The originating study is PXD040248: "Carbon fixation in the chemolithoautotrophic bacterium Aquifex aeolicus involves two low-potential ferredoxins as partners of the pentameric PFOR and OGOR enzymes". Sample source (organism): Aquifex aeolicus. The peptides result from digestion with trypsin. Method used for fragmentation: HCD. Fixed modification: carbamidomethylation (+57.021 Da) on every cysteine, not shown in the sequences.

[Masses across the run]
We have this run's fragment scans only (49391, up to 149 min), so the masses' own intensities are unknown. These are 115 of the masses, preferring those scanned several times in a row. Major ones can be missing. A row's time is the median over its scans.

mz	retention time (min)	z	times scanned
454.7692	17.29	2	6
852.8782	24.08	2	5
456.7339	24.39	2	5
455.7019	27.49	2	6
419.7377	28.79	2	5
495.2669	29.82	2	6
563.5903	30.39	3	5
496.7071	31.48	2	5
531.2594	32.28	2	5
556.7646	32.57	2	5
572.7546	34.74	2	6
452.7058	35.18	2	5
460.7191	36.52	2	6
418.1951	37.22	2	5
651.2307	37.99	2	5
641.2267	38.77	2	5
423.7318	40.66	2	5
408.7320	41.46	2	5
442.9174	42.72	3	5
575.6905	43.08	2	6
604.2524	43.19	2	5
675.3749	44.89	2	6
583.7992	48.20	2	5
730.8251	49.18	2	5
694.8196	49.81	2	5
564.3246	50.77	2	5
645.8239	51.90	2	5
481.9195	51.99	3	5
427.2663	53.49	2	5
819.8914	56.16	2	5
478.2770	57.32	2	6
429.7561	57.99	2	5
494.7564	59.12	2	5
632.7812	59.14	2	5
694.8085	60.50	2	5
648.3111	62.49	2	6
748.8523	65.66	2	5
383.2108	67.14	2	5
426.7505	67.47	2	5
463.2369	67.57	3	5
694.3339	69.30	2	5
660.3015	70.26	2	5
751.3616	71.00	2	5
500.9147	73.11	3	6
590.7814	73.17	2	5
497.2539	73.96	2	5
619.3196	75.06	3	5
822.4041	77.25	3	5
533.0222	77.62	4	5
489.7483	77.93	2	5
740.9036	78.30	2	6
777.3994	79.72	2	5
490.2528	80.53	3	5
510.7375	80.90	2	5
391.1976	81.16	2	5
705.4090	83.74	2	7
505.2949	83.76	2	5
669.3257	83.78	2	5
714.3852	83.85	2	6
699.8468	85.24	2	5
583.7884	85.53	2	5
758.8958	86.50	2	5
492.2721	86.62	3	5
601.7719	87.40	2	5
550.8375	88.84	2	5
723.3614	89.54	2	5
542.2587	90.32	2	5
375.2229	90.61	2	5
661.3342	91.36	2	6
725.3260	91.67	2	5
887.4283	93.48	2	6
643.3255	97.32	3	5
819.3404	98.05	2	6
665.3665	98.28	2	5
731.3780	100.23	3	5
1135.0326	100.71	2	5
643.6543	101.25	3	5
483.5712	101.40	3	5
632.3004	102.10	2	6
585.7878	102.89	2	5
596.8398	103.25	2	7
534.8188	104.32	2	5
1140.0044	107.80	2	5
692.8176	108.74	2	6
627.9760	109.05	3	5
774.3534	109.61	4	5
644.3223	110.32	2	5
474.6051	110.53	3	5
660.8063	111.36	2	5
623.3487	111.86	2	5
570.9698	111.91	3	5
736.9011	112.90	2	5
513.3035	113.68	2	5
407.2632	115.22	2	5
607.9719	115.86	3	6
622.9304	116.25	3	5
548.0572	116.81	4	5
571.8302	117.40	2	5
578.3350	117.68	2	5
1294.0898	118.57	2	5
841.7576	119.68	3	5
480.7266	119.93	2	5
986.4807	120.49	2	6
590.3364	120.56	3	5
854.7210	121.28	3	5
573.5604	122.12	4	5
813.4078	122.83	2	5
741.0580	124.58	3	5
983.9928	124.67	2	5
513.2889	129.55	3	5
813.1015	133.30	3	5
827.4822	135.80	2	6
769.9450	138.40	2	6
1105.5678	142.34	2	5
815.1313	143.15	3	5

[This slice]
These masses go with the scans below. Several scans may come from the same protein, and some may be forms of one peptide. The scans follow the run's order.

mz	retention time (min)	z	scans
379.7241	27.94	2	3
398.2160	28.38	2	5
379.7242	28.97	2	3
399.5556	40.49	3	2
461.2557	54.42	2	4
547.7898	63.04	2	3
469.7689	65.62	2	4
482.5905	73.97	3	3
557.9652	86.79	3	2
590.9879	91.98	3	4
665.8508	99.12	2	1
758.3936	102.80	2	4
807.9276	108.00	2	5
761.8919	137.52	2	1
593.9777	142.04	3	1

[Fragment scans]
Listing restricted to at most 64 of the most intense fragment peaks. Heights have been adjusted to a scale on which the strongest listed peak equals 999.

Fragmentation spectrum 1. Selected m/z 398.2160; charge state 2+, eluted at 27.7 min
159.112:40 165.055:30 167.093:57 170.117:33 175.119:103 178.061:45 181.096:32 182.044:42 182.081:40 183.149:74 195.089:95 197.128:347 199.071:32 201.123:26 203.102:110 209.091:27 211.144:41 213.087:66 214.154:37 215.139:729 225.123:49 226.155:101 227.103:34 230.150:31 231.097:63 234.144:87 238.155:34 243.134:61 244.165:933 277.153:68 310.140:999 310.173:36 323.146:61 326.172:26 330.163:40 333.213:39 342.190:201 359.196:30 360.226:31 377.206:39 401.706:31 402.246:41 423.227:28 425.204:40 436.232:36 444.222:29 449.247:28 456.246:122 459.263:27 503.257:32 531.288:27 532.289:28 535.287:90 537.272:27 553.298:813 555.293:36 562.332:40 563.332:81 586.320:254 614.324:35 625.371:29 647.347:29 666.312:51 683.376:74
Match: EIPPDPK
How sure: 90%
Assignments: PPD internal 310.140; y_2 244.165; y_5 553.298; a_2 215.139; y_4 456.246; y_2-18 226.155; y_5-18 535.287; IP-28 internal 183.149; y_5^2 277.153; PD internal 213.087; b_2 243.134; b_2-18 225.123; IP internal 211.144; y_3 359.196; IPPD internal 423.227

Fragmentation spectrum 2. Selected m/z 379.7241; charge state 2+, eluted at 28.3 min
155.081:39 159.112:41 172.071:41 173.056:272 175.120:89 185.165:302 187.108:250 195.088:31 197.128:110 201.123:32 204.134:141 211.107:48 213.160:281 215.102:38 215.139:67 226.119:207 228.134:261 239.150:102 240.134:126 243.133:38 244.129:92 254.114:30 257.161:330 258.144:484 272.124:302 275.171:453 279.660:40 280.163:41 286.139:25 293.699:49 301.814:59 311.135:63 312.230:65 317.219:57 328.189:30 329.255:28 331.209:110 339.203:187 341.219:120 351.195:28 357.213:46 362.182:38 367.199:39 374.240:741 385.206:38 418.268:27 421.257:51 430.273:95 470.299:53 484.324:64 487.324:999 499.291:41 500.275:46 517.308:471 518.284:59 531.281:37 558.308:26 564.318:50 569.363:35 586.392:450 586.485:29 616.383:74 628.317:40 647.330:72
Match: GDVLVQK
How sure: 90%
Assignments: y_4 487.324; y_3 374.240; y_2-17 258.144; y_2 275.171; y_5 586.392; y_2-18 257.161; VL-28 internal 185.165; b_3 272.124; VL internal 213.160; b_2 173.056; VQ internal 228.134; DV-28 internal 187.108; LVQ internal 341.219; a_3 244.129; VLV internal 312.230; y_4-17 470.299; y_5^2 293.699; y_3-17 357.213; b_4-18 367.199; DV internal 215.102; b_4 385.206; y_5-17 569.363; DVL internal 328.189; b_3-18 254.114

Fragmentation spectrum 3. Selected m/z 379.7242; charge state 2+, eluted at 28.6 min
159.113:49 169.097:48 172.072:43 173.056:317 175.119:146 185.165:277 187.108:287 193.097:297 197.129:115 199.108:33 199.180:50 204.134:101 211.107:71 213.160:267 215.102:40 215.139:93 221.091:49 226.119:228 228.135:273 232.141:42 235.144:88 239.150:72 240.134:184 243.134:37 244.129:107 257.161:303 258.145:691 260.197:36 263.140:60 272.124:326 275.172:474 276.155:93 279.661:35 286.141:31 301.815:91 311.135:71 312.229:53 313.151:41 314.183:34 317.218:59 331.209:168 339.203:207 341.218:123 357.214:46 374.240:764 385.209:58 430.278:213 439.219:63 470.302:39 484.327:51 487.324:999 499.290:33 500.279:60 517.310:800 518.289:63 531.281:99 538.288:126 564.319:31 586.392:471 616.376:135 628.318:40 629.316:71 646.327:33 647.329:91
The same precursor as scan 2 and at about the same time. Shared peaks include that scan's b_2, b_3, b_4, y_2, y_3, y_4 and y_5.
Match: GDVLVQK
How sure: 90%
Assignments: y_4 487.324; y_3 374.240; y_2-17 258.145; y_2 275.172; y_5 586.392; b_3 272.124; b_2 173.056; y_2-18 257.161; DV-28 internal 187.108; VL-28 internal 185.165; VQ internal 228.135; VL internal 213.160; LVQ internal 341.218; a_3 244.129; b_4 385.209; VLV internal 312.229; y_3-17 357.214; DV internal 215.102; y_4-17 470.302

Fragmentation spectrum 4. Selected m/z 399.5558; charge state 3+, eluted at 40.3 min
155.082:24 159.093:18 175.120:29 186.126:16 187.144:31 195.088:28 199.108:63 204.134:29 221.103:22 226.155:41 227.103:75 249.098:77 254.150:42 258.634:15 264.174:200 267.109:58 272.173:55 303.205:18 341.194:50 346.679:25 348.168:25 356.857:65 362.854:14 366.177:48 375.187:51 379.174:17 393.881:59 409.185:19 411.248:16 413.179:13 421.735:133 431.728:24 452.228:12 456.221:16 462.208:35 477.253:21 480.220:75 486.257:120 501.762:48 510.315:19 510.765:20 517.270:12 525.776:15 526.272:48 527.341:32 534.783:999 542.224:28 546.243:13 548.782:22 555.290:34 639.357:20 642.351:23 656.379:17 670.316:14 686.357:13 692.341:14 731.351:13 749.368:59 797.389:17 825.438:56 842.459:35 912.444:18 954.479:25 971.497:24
Match: KPEWEVRPR
How sure: 99%
Assignments: y_8^2 534.783; y_4^2 264.174; y_6^2 421.735; y_7^2 486.257; PE internal 227.103; y_8^3 356.857; PE-28 internal 199.108; parent-17^3 393.881; y_6-17 825.438; y_2 272.173; y_8-17^2 526.272; b_2 226.155; y_6 842.459; y_4 527.341; y_1 175.120; PEWE internal 542.224; y_7-17 954.479; y_7 971.497; y_7-18^2 477.253; y_5-17 639.357; y_4-17 510.315; imm. W 159.093; y_5 656.379; PEWEVR internal 797.389; y_3-17 411.248; y_8-18^2 525.776; b_5 670.316; PEW internal 413.179

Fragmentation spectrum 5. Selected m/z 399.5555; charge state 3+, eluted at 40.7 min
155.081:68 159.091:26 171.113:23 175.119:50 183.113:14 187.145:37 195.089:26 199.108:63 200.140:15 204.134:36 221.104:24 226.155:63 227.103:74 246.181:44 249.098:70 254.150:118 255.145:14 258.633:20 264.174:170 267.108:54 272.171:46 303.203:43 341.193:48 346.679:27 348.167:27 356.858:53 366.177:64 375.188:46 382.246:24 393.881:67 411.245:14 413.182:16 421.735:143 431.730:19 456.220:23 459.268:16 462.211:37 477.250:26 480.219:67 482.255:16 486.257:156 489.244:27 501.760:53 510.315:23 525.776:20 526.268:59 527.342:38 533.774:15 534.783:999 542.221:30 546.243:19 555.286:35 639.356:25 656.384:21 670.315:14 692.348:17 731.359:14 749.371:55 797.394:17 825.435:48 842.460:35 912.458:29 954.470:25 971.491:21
Same precursor as scan 4 and at about the same time. The peaks in common include that scan's y_4, y_4^2, y_5, y_6, y_6^2, y_7^2, y_8^2 and y_8^3.
Match: KPEWEVRPR
How sure: 99%
Assignments: y_8^2 534.783; y_4^2 264.174; y_7^2 486.257; y_6^2 421.735; PE internal 227.103; parent-17^3 393.881; PE-28 internal 199.108; b_2 226.155; y_8-17^2 526.268; y_8^3 356.858; y_1 175.119; y_6-17 825.435; y_2 272.171; y_4 527.342; y_6 842.460; PEWE internal 542.221; imm. W 159.091; y_7-18^2 477.250; y_7-17 954.470; y_5-17 639.356; y_4-17 510.315; y_5 656.384; y_8-18^2 525.776; PEWEVR internal 797.394; PEW internal 413.182; y_2-17 255.145; b_5 670.315; y_3-17 411.245

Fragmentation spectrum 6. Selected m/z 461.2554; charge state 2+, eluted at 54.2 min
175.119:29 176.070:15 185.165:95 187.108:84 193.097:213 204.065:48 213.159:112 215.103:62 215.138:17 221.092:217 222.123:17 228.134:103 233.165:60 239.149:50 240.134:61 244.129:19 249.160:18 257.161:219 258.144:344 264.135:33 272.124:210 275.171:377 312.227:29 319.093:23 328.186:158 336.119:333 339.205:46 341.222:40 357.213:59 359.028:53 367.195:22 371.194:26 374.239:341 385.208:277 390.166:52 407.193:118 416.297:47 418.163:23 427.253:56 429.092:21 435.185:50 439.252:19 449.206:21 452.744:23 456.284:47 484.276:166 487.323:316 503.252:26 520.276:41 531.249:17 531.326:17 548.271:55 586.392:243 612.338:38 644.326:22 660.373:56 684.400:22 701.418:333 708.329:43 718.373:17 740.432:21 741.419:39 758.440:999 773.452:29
Compared with scan 3, the neutral mass is about 163.06 Da heavier. Shared peaks include scan 3's y_2, y_3, y_4 and y_5. Moved by the same mass: scan 3's b_2 to 336.119 (b_3 here), b_3 to 435.185 (b_4 here), b_4 to 548.271 (b_5 here).
Match: YGDVLVQK
How sure: 99%
Assignments: y_7 758.440; y_2 275.171; y_2-17 258.144; y_3 374.239; b_3 336.119; y_6 701.418; y_4 487.323; GDVL internal 385.208; y_5 586.392; y_2-18 257.161; b_2 221.092; a_2 193.097; GDV internal 272.124; DVL internal 328.186; a_4 407.193; VL internal 213.159; VQ internal 228.134; VL-28 internal 185.165; DV-28 internal 187.108; DV internal 215.103; y_3-17 357.213; DVLV internal 427.253; b_5 548.271; b_4 435.185; a_5 520.276; y_7-17 741.419; VLV internal 312.227; parent-17^2 452.744; y_7-18 740.432

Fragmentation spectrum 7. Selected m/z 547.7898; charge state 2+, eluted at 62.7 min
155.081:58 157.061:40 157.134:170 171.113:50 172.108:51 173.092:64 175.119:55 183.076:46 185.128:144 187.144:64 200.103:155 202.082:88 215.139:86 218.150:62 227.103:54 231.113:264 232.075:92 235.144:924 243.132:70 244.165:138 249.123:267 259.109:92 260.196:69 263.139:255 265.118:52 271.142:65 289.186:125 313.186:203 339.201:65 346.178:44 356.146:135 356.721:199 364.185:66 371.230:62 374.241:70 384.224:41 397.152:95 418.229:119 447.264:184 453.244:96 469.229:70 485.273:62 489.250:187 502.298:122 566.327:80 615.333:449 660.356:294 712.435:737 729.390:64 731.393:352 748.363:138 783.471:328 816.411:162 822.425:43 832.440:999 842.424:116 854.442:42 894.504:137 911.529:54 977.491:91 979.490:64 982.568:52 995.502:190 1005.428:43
Match: VYTALEEAAK
How sure: 99%
Assignments: y_8 832.440; a_2 235.144; y_7 731.393; y_6 660.356; b_2 263.139; y_9 995.502; y_9-18^2 489.250; y_3 289.186; y_4 418.229; y_9-18 977.491; b_3 364.185; y_2 218.150; b_3-18 346.178

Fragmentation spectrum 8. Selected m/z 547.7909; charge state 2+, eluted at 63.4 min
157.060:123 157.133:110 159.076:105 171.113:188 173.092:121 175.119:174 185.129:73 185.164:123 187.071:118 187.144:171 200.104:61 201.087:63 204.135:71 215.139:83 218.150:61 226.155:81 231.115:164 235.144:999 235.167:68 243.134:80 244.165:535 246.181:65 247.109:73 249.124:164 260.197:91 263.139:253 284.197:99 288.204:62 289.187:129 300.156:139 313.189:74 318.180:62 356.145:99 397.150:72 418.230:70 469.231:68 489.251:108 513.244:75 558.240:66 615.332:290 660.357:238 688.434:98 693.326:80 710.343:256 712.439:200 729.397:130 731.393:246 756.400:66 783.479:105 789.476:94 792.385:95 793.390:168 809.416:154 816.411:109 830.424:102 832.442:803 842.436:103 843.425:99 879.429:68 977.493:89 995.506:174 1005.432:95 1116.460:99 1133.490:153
Same precursor as scan 7. Recurring here: scan 7's b_2, y_2, y_3, y_4, y_6, y_7, y_8 and y_9.
Match: VYTALEEAAK
How sure: 99%
Assignments: a_2 235.144; y_8 832.442; b_2 263.139; y_7 731.393; y_6 660.357; y_9 995.506; y_3 289.187; y_9-18^2 489.251; y_9-18 977.493; y_4 418.230; y_2 218.150

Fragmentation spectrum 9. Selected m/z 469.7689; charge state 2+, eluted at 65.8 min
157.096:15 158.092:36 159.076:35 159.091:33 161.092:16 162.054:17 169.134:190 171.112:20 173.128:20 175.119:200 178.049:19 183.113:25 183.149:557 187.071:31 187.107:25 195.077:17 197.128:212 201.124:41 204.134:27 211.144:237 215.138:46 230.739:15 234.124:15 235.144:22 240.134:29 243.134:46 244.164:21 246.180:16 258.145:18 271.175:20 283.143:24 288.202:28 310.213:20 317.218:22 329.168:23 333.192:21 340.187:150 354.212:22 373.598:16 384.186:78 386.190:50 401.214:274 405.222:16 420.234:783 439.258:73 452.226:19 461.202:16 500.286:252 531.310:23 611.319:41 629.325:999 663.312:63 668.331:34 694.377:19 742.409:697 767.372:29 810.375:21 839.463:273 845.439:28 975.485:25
Match: VPIEVPER
How sure: 99%
Assignments: y_5 629.325; y_7^2 420.234; y_6 742.409; PI-28 internal 183.149; y_3 401.214; y_7 839.463; y_4 500.286; PI internal 211.144; b_2 197.128; y_1 175.119; a_2 169.134; PIE internal 340.187; y_3-17 384.186; b_4 439.258; IE internal 243.134; IE-28 internal 215.138; y_5-18 611.319; y_1-17 158.092; b_3 310.213

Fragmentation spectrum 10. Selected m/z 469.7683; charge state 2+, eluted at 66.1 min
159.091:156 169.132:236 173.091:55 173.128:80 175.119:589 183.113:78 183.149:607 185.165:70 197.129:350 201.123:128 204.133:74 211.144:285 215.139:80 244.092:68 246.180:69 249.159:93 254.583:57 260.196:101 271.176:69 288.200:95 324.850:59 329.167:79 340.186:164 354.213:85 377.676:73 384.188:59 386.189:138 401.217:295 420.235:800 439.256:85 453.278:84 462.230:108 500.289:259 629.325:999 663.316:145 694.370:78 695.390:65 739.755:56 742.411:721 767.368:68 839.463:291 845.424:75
Same precursor as scan 9 and at about the same time. The peaks in common include that scan's b_2, b_4, y_1, y_3, y_5, y_6, y_7 and y_7^2.
Match: VPIEVPER
How sure: 99%
Assignments: y_5 629.325; y_7^2 420.235; y_6 742.411; PI-28 internal 183.149; y_1 175.119; b_2 197.129; y_3 401.217; y_7 839.463; PI internal 211.144; a_2 169.132; PIE internal 340.186; b_4 439.256; y_3-17 384.188

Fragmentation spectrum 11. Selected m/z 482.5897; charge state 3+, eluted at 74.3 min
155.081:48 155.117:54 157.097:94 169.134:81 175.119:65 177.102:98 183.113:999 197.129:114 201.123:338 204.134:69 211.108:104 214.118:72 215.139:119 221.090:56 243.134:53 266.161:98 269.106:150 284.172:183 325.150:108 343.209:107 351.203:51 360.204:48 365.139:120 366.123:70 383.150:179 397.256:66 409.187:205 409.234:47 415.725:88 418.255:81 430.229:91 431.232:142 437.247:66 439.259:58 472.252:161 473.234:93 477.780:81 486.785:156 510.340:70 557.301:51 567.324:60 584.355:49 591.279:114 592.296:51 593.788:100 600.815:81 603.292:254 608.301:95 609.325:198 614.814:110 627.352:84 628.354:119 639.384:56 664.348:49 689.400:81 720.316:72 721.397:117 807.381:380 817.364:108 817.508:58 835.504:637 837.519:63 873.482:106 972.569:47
Match: EVNMHPVELLHK
How sure: 99%
Assignments: y_7 835.504; b_7 807.381; a_2 201.123; y_10^2 609.325; y_2 284.172; NMH internal 383.150; y_8^2 486.785; b_3-18 325.150; b_2-18 211.108; y_2-18 266.161; y_7^2 418.255; PVELLH internal 689.400; y_8-18^2 477.780; y_10-17^2 600.815; y_4 510.340; y_3 397.256; PVEL internal 439.259; y_5 639.384; y_8 972.569

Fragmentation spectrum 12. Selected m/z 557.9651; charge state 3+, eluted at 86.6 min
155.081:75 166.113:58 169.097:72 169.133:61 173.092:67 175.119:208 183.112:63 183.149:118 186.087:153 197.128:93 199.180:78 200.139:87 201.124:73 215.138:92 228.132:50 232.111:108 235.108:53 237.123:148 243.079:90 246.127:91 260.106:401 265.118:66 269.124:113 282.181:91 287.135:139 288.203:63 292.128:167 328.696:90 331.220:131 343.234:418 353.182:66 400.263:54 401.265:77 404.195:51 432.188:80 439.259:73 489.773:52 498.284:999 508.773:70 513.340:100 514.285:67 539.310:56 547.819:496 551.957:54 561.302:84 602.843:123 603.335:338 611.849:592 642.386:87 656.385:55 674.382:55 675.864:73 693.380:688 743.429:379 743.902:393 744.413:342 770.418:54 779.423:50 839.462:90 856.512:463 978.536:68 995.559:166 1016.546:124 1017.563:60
Match: GGATYQVPIEVPERR
How sure: 99%
Assignments: y_8^2 498.284; y_11^2 693.380; y_10^2 611.849; y_9^2 547.819; y_12^2 743.902; y_10-17^2 603.335; y_1 175.119; YQ internal 292.128; y_8 995.559; b_3 186.087; TY-28 internal 237.123; b_4 287.135; y_2 331.220; y_10-18^2 602.843; b_4-18 269.124; VP internal 197.128; y_5^2 328.696; QV-28 internal 200.139; b_5-18 432.188; AT-18 internal 155.081; y_8-17 978.536; AT internal 173.092; TY internal 265.118; VP-28 internal 169.133; y_2^2 166.113; y_4-18 539.310; y_5 656.385; y_13-18^2 770.418; parent-18^3 551.957; y_8-17^2 489.773; y_13^2 779.423; QV internal 228.132

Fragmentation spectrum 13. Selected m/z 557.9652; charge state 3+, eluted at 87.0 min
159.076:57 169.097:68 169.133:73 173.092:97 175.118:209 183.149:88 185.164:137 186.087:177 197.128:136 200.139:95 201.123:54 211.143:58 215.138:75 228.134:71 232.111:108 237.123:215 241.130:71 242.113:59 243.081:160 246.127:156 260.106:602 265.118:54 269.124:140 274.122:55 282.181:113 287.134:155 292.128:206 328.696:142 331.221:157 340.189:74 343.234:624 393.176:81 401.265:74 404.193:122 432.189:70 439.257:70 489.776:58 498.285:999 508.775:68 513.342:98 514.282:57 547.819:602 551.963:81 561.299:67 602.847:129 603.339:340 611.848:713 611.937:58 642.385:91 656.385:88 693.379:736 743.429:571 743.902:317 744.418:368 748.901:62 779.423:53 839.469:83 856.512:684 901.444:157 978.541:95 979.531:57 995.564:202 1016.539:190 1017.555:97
Same precursor as scan 12 and at about the same time. The peaks in common include that scan's y_5^2, y_8, y_8^2, y_9^2, y_10^2, y_11^2, y_12^2 and y_13^2.
Match: GGATYQVPIEVPERR
How sure: 99%
Assignments: y_8^2 498.285; y_11^2 693.379; y_10^2 611.848; y_9^2 547.819; y_10-17^2 603.339; y_12^2 743.902; TY-28 internal 237.123; y_1 175.118; YQ internal 292.128; y_8 995.564; b_3 186.087; y_2 331.221; b_4 287.134; y_5^2 328.696; b_4-18 269.124; VP internal 197.128; y_10-18^2 602.847; AT internal 173.092; QV-28 internal 200.139; y_8-17 978.541; y_5 656.385; PI-28 internal 183.149; TYQ internal 393.176; parent-18^3 551.963; PIE internal 340.189; VP-28 internal 169.133; QV internal 228.134; b_5-18 432.189; VPIE internal 439.257; PI internal 211.143; y_8-17^2 489.776; TY internal 265.118; y_13^2 779.423

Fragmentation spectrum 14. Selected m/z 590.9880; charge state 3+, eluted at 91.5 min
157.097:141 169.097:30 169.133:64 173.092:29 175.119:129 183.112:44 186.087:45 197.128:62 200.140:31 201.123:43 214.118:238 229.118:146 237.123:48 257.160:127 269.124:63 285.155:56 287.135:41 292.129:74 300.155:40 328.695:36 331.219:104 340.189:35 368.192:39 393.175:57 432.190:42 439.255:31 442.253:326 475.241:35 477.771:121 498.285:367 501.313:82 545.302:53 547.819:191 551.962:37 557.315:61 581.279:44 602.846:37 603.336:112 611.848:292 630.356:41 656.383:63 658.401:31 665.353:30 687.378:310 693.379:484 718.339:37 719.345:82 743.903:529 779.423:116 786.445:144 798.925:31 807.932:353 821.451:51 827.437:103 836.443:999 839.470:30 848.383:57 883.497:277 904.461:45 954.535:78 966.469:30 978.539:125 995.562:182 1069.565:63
Relative to scan 13, this peptide measures about 99.07 Da heavier. The peaks in common include scan 13's y_5^2, y_8, y_8^2, y_9^2, y_10^2, y_11^2, y_12^2 and y_13^2. Shifted by that mass: that scan's b_3 to 285.155 (b_4 here).
Match: VGGATYQVPIEVPERR
How sure: 99%
Assignments: y_15^2 836.443; y_12^2 743.903; y_11^2 693.379; y_8^2 498.285; y_14^2 807.932; y_3-18 442.253; y_10^2 611.848; b_3 214.118; y_9^2 547.819; y_8 995.562; EV internal 229.118; b_2 157.097; y_1 175.119; a_4 257.160; y_8-17 978.539; y_13^2 779.423; y_10-17^2 603.336; y_2 331.219; y_15-18^2 827.437; YQ internal 292.129; VP-28 internal 169.133; y_5 656.383; VP internal 197.128; y_4 557.315; TYQ internal 393.175; b_4 285.155; GGA internal 186.087; EV-28 internal 201.123; GGAT internal 287.135; b_5-18 368.192; y_10-18^2 602.846; y_5^2 328.695; PIE internal 340.189; b_15^2 798.925; VPIE internal 439.255; PIEVPE internal 665.353; AT internal 173.092

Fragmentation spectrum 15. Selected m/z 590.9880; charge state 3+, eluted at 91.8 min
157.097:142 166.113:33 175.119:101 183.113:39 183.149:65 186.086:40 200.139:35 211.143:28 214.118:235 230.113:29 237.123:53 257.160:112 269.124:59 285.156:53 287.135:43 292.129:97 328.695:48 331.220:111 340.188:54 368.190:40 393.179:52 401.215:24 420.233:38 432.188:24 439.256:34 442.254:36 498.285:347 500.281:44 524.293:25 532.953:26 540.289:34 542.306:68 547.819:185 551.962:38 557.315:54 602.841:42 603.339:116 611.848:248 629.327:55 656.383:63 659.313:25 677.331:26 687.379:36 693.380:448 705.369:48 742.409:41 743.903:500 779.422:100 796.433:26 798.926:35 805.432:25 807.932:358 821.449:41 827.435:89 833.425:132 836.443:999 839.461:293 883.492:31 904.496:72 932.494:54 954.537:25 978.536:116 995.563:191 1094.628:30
Same precursor as scan 14 and at about the same time. The peaks in common include scan 14's y_8^2, y_9^2, y_10^2, y_11^2, y_12^2, y_13^2, y_14^2 and y_15^2.
Match: VGGATYQVPIEVPERR
How sure: 99%
Assignments: y_15^2 836.443; y_12^2 743.903; y_11^2 693.380; y_14^2 807.932; y_8^2 498.285; y_10^2 611.848; b_3 214.118; y_8 995.563; y_9^2 547.819; b_2 157.097; y_8-17 978.536; y_10-17^2 603.339; a_4 257.160; y_2 331.220; y_1 175.119; y_13^2 779.422; YQ internal 292.129; y_15-18^2 827.435; PI-28 internal 183.149; y_5 656.383; y_4 557.315; PIE internal 340.188; b_4 285.156; TYQ internal 393.179; y_5^2 328.695; GGAT internal 287.135; y_10-18^2 602.841; GGA internal 186.086; b_5-18 368.190; y_3-18 442.254; b_15^2 798.926; y_4-17 540.289; VPIE internal 439.256; y_2^2 166.113; y_9 1094.628; GAT internal 230.113; PI internal 211.143; b_7 677.331; b_7-18 659.313

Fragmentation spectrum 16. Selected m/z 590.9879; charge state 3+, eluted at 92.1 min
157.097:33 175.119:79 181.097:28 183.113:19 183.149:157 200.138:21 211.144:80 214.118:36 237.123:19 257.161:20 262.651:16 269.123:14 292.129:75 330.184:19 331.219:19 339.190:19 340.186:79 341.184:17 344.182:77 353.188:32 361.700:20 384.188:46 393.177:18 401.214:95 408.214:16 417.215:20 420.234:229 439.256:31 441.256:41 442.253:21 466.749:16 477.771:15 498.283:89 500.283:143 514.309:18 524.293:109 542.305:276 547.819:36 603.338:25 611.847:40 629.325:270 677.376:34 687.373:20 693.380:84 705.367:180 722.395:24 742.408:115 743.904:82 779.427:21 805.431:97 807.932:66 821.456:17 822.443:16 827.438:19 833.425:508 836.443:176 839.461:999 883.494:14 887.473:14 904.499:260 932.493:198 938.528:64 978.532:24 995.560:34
Compared with scan 9, the neutral mass is about 832.42 Da heavier. Recurring here: scan 9's y_1, y_3, y_4, y_5, y_6, y_7 and y_7^2.
Match: RVGGATYQVPIEVPER
How sure: 99%
Assignments: y_7 839.461; b_8 833.425; b_6 542.305; y_5 629.325; a_9 904.499; y_7^2 420.234; b_9 932.493; b_7 705.367; PI-28 internal 183.149; y_4 500.283; y_6 742.408; b_6-18 524.293; a_8 805.431; y_3 401.214; PI internal 211.144; PIE internal 340.186; y_1 175.119; b_7-18^2 344.182; YQ internal 292.129; y_15^2 807.932; y_8 938.528; y_3-17 384.188; b_5 441.256; VGG internal 214.118; a_7 677.376; VG internal 157.097; b_7^2 353.188; VPIE internal 439.256; b_8^2 417.215; TYQ internal 393.177; a_6 514.309; y_7-18 821.456; b_8-18^2 408.214; b_9^2 466.749; b_6-18^2 262.651

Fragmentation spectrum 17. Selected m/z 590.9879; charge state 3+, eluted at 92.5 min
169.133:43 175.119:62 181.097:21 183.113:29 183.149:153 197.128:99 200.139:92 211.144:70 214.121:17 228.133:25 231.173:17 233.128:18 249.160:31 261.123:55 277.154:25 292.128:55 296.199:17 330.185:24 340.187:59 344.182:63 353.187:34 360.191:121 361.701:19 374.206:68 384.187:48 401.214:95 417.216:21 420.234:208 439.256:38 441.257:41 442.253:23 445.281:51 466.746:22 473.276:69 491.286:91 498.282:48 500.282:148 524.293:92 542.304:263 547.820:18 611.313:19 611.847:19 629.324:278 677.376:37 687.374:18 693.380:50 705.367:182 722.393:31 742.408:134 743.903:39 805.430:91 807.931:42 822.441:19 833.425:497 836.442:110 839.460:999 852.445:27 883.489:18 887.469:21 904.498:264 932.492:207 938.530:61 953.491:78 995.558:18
Same precursor as scan 16 and at about the same time. The peaks in common include scan 16's y_3, y_4, y_5, y_6, y_7, y_7^2, y_8 and y_15^2.
Match: RVGGATYQVPIEVPER
How sure: 99%
Assignments: y_7 839.460; b_8 833.425; y_5 629.324; a_9 904.498; b_6 542.304; y_7^2 420.234; b_9 932.492; b_7 705.367; PI-28 internal 183.149; y_4 500.282; y_6 742.408; VP internal 197.128; y_3 401.214; QV-28 internal 200.139; b_6-18 524.293; a_8 805.430; PI internal 211.144; b_7-18^2 344.182; y_1 175.119; y_8 938.530; PIE internal 340.187; YQ internal 292.128; y_3-17 384.187; VP-28 internal 169.133; y_15^2 807.931; b_5 441.257; VPIE internal 439.256; a_7 677.376; b_7^2 353.187; QV internal 228.133; b_9^2 466.746; b_8^2 417.216; y_7-17 822.441; y_5-18 611.313

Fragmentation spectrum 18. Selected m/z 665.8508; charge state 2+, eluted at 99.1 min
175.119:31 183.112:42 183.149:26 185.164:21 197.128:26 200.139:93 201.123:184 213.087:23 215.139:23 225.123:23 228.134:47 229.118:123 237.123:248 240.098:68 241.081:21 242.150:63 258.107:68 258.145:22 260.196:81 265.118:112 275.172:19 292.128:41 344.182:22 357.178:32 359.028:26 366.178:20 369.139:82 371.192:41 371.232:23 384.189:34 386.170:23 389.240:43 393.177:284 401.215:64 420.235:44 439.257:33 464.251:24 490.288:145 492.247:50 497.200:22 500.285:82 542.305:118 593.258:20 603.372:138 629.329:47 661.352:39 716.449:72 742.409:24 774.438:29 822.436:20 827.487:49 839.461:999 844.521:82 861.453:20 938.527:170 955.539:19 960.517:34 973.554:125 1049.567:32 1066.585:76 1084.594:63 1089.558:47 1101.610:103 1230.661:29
Relative to scan 9, the neutral mass is about 392.16 Da heavier. Shared peaks include scan 9's y_1, y_3, y_4, y_5, y_6, y_7 and y_7^2.
Match: TYQVPIEVPER
How sure: 99%
Assignments: y_7 839.461; b_3 393.177; a_2 237.123; EV-28 internal 201.123; y_8 938.527; EV internal 229.118; b_2 265.118; QV-28 internal 200.139; y_4 500.285; y_9 1066.585; y_3 401.215; b_4 492.247; QV internal 228.134; y_5 629.329; y_7^2 420.235; YQ internal 292.128; y_3-17 384.189; VPIE internal 439.257; y_9-17 1049.567; y_1 175.119; VP internal 197.128; y_6 742.409; a_4 464.251; y_7-17 822.436

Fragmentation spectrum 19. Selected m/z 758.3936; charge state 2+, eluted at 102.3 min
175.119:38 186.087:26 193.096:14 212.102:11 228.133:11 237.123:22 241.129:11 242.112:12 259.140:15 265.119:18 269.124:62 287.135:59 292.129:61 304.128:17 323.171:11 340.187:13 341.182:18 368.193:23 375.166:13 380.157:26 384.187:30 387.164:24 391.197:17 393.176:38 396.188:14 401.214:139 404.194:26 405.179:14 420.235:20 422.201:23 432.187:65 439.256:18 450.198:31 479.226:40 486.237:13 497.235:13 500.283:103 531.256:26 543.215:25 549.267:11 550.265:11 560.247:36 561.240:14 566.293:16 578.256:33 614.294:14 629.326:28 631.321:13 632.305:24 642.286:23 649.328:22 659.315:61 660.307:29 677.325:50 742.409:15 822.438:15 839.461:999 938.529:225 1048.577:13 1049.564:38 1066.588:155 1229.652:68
Against scan 12, the neutral mass is about 156.10 Da lighter. Shared peaks include scan 12's b_3, b_4 and y_1. Moved by the same mass, divided by the ion's charge: that scan's y_5 to 500.283 (y_4 here), y_8 to 839.461 (y_7 here), y_8^2 to 420.235 (y_7^2 here).
Match: GGATYQVPIEVPER
How sure: 99%
Assignments: y_7 839.461; y_8 938.529; y_9 1066.588; y_3 401.214; y_4 500.283; y_10 1229.652; b_5-18 432.187; b_4-18 269.124; YQ internal 292.129; b_7-18 659.315; b_4 287.135; b_7 677.325; y_9-17 1049.564; y_1 175.119; TYQ internal 393.176; b_6-18 560.247; b_6 578.256; b_5 450.198; y_3-17 384.187; y_5 629.326; b_3 186.087; a_5 422.201; a_7 649.328; TY-28 internal 237.123; y_7^2 420.235; VPIE internal 439.256; TY internal 265.119; YQV internal 391.197; y_7-17 822.438; a_4 259.140; y_6 742.409; PIE internal 340.187; y_9-18 1048.577; TYQ-18 internal 375.166; QV internal 228.133; a_6 550.265

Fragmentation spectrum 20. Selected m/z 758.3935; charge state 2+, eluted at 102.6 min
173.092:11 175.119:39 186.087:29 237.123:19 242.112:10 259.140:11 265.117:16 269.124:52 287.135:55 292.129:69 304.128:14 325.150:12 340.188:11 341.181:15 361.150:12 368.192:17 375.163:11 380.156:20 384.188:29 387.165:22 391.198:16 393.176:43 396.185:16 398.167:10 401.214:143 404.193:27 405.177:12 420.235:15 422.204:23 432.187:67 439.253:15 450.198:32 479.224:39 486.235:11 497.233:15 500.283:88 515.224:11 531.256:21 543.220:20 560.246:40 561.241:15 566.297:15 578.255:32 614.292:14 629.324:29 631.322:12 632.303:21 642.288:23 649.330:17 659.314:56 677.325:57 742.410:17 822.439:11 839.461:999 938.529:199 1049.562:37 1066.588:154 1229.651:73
The same precursor as scan 19 and at about the same time. Recurring here: scan 19's y_4, y_5, y_6, y_7, y_7^2, y_8, y_9 and y_10.
Match: GGATYQVPIEVPER
How sure: 99%
Assignments: y_7 839.461; y_8 938.529; y_9 1066.588; y_3 401.214; y_4 500.283; y_10 1229.651; YQ internal 292.129; b_5-18 432.187; b_7 677.325; b_7-18 659.314; b_4 287.135; b_4-18 269.124; TYQ internal 393.176; b_6-18 560.246; y_1 175.119; y_9-17 1049.562; b_5 450.198; b_6 578.255; b_3 186.087; y_5 629.324; y_3-17 384.188; a_5 422.204; TY-28 internal 237.123; a_7 649.330; y_6 742.410; TY internal 265.117; YQV internal 391.198; y_7^2 420.235; VPIE internal 439.253; TYQ-18 internal 375.163; PIE internal 340.188; y_7-17 822.439; a_4 259.140; AT internal 173.092

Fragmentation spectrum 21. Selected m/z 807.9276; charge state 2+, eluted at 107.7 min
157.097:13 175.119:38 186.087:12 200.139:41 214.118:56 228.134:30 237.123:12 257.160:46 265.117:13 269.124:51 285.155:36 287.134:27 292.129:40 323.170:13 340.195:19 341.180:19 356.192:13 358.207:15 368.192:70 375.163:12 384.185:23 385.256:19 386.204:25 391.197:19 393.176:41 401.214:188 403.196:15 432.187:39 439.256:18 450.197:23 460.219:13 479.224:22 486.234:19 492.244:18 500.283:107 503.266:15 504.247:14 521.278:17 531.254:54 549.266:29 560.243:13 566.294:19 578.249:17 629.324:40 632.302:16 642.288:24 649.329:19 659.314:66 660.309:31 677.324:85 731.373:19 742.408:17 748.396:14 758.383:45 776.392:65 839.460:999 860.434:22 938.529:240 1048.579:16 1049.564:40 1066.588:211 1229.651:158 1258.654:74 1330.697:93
Relative to scan 19, the neutral mass is about 99.07 Da heavier. Recurring here: scan 19's y_3, y_4, y_5, y_6, y_7, y_8, y_9 and y_10. Moved by the same mass: scan 19's b_3 to 285.155 (b_4 here), b_4 to 386.204 (b_5 here), b_5 to 549.266 (b_6 here), b_6 to 677.324 (b_7 here), b_7 to 776.392 (b_8 here).
Match: VGGATYQVPIEVPER
How sure: 99%
Assignments: y_7 839.460; y_8 938.529; y_9 1066.588; y_3 401.214; y_10 1229.651; y_4 500.283; y_11 1330.697; b_7 677.324; b_5-18 368.192; b_7-18 659.314; b_8 776.392; b_3 214.118; b_6-18 531.254; a_4 257.160; TYQ internal 393.176; QV-28 internal 200.139; YQ internal 292.129; y_5 629.324; y_9-17 1049.564; y_1 175.119; b_4 285.155; QV internal 228.134; b_6 549.266; y_2-17 287.134; b_5 386.204; y_3-17 384.185; a_7 649.329; YQV internal 391.197; TYQV internal 492.244; VPIE internal 439.256; y_6 742.408; y_9-18 1048.579; a_5 358.207; a_8 748.396; b_2 157.097; TY internal 265.117; TY-28 internal 237.123; GGA internal 186.087; TYQ-18 internal 375.163

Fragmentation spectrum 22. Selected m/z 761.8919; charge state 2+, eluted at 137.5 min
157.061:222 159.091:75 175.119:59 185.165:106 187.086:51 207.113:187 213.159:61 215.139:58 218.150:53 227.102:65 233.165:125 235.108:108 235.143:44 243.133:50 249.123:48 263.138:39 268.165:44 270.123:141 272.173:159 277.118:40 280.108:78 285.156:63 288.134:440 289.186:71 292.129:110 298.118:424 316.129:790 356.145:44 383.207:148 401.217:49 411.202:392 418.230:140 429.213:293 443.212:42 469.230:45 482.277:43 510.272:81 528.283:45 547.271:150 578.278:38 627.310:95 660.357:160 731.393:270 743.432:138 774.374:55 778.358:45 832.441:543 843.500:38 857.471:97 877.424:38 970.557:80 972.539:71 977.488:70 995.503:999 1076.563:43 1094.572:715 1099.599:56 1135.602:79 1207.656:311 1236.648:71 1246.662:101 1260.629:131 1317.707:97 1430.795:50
Compared with scan 8, this peptide measures about 428.20 Da heavier. Shared peaks include scan 8's y_2, y_3, y_4, y_6, y_7, y_8 and y_9.
Match: EWIVYTALEEAAK
How sure: 99%
Assignments: y_9 995.503; b_2 316.129; y_10 1094.572; y_8 832.441; a_2 288.134; b_2-18 298.118; b_3-18 411.202; y_11 1207.656; b_3 429.213; y_7 731.393; y_6 660.357; y_5 547.271; y_4 418.230; IV-28 internal 185.165; b_4-18 510.272; imm. W 159.091; y_3 289.186; y_9-18 977.488; IV internal 213.159; LE-28 internal 215.139; y_2 218.150; LE internal 243.133; a_3 401.217; b_4 528.283; VY-28 internal 235.143; y_10-18 1076.563; ALEE internal 443.212; VY internal 263.138

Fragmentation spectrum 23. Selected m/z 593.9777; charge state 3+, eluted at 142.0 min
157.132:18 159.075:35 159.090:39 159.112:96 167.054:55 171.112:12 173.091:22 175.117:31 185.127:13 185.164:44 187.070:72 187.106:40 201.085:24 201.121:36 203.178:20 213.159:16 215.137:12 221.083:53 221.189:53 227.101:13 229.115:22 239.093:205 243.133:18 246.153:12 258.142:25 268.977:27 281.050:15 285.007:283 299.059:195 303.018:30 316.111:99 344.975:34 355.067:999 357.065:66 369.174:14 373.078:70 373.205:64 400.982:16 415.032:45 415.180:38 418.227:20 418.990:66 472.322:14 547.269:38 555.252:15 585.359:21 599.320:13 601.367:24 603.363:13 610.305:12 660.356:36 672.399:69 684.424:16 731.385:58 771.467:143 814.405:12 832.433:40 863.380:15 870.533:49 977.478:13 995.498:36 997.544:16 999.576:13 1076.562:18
Compared with scan 22, the neutral mass is about 257.14 Da heavier. Recurring here: that scan's y_4, y_5, y_6, y_7, y_8 and y_9.
Match: SVAEWIVYTALEEAAK
How sure: 90%
Assignments: a_2 159.112; y_7 731.385; b_2 187.106; y_8 832.433; imm. W 159.090; y_5 547.269; y_9 995.498; y_2-17 201.121; y_6 660.356; b_3 258.142; y_4 418.227; y_10-18 1076.562; b_5-18 555.252; b_4-18 369.174; y_9-18 977.478

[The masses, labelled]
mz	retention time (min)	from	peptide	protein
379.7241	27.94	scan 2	GDVLVQK	rpsG2 (or a close relative)
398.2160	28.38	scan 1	EIPPDPK	rpsG2 (or a close relative)
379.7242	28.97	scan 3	GDVLVQK	rpsG2 (or a close relative)
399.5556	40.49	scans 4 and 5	KPEWEVRPR	rpsG2
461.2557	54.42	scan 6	YGDVLVQK	rpsG2 (or a close relative)
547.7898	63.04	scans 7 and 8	VYTALEEAAK	rpsG2 (or a close relative)
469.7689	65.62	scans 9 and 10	VPIEVPER	rpsG2 (or a close relative)
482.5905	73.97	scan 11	EVNMHPVELLHK	rpsG2 (or a close relative)
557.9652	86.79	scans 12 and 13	GGATYQVPIEVPERR	rpsG2 (or a close relative)
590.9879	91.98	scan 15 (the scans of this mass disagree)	VGGATYQVPIEVPERR	rpsG2 (or a close relative)
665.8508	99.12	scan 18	TYQVPIEVPER	rpsG2 (or a close relative)
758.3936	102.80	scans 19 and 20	GGATYQVPIEVPER	rpsG2 (or a close relative)
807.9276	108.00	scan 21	VGGATYQVPIEVPER	rpsG2 (or a close relative)
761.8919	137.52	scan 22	EWIVYTALEEAAK	rpsG2 (or a close relative)
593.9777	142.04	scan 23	SVAEWIVYTALEEAAK	rpsG2 (or a close relative)

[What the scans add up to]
- Scans 1, 2, 3, 4, 5, 6, 7, 8, 9, 10, 11, 12, 13, 14, 15, 16, 17, 18, 19, 20, 21, 22 and 23: 15 peptides of Small ribosomal subunit protein uS7B (rpsG2, O66944). These scans cover residues 11-25, 37-64 and 70-95 of its 160 residues. 14 of the peptides could also come from a close relative.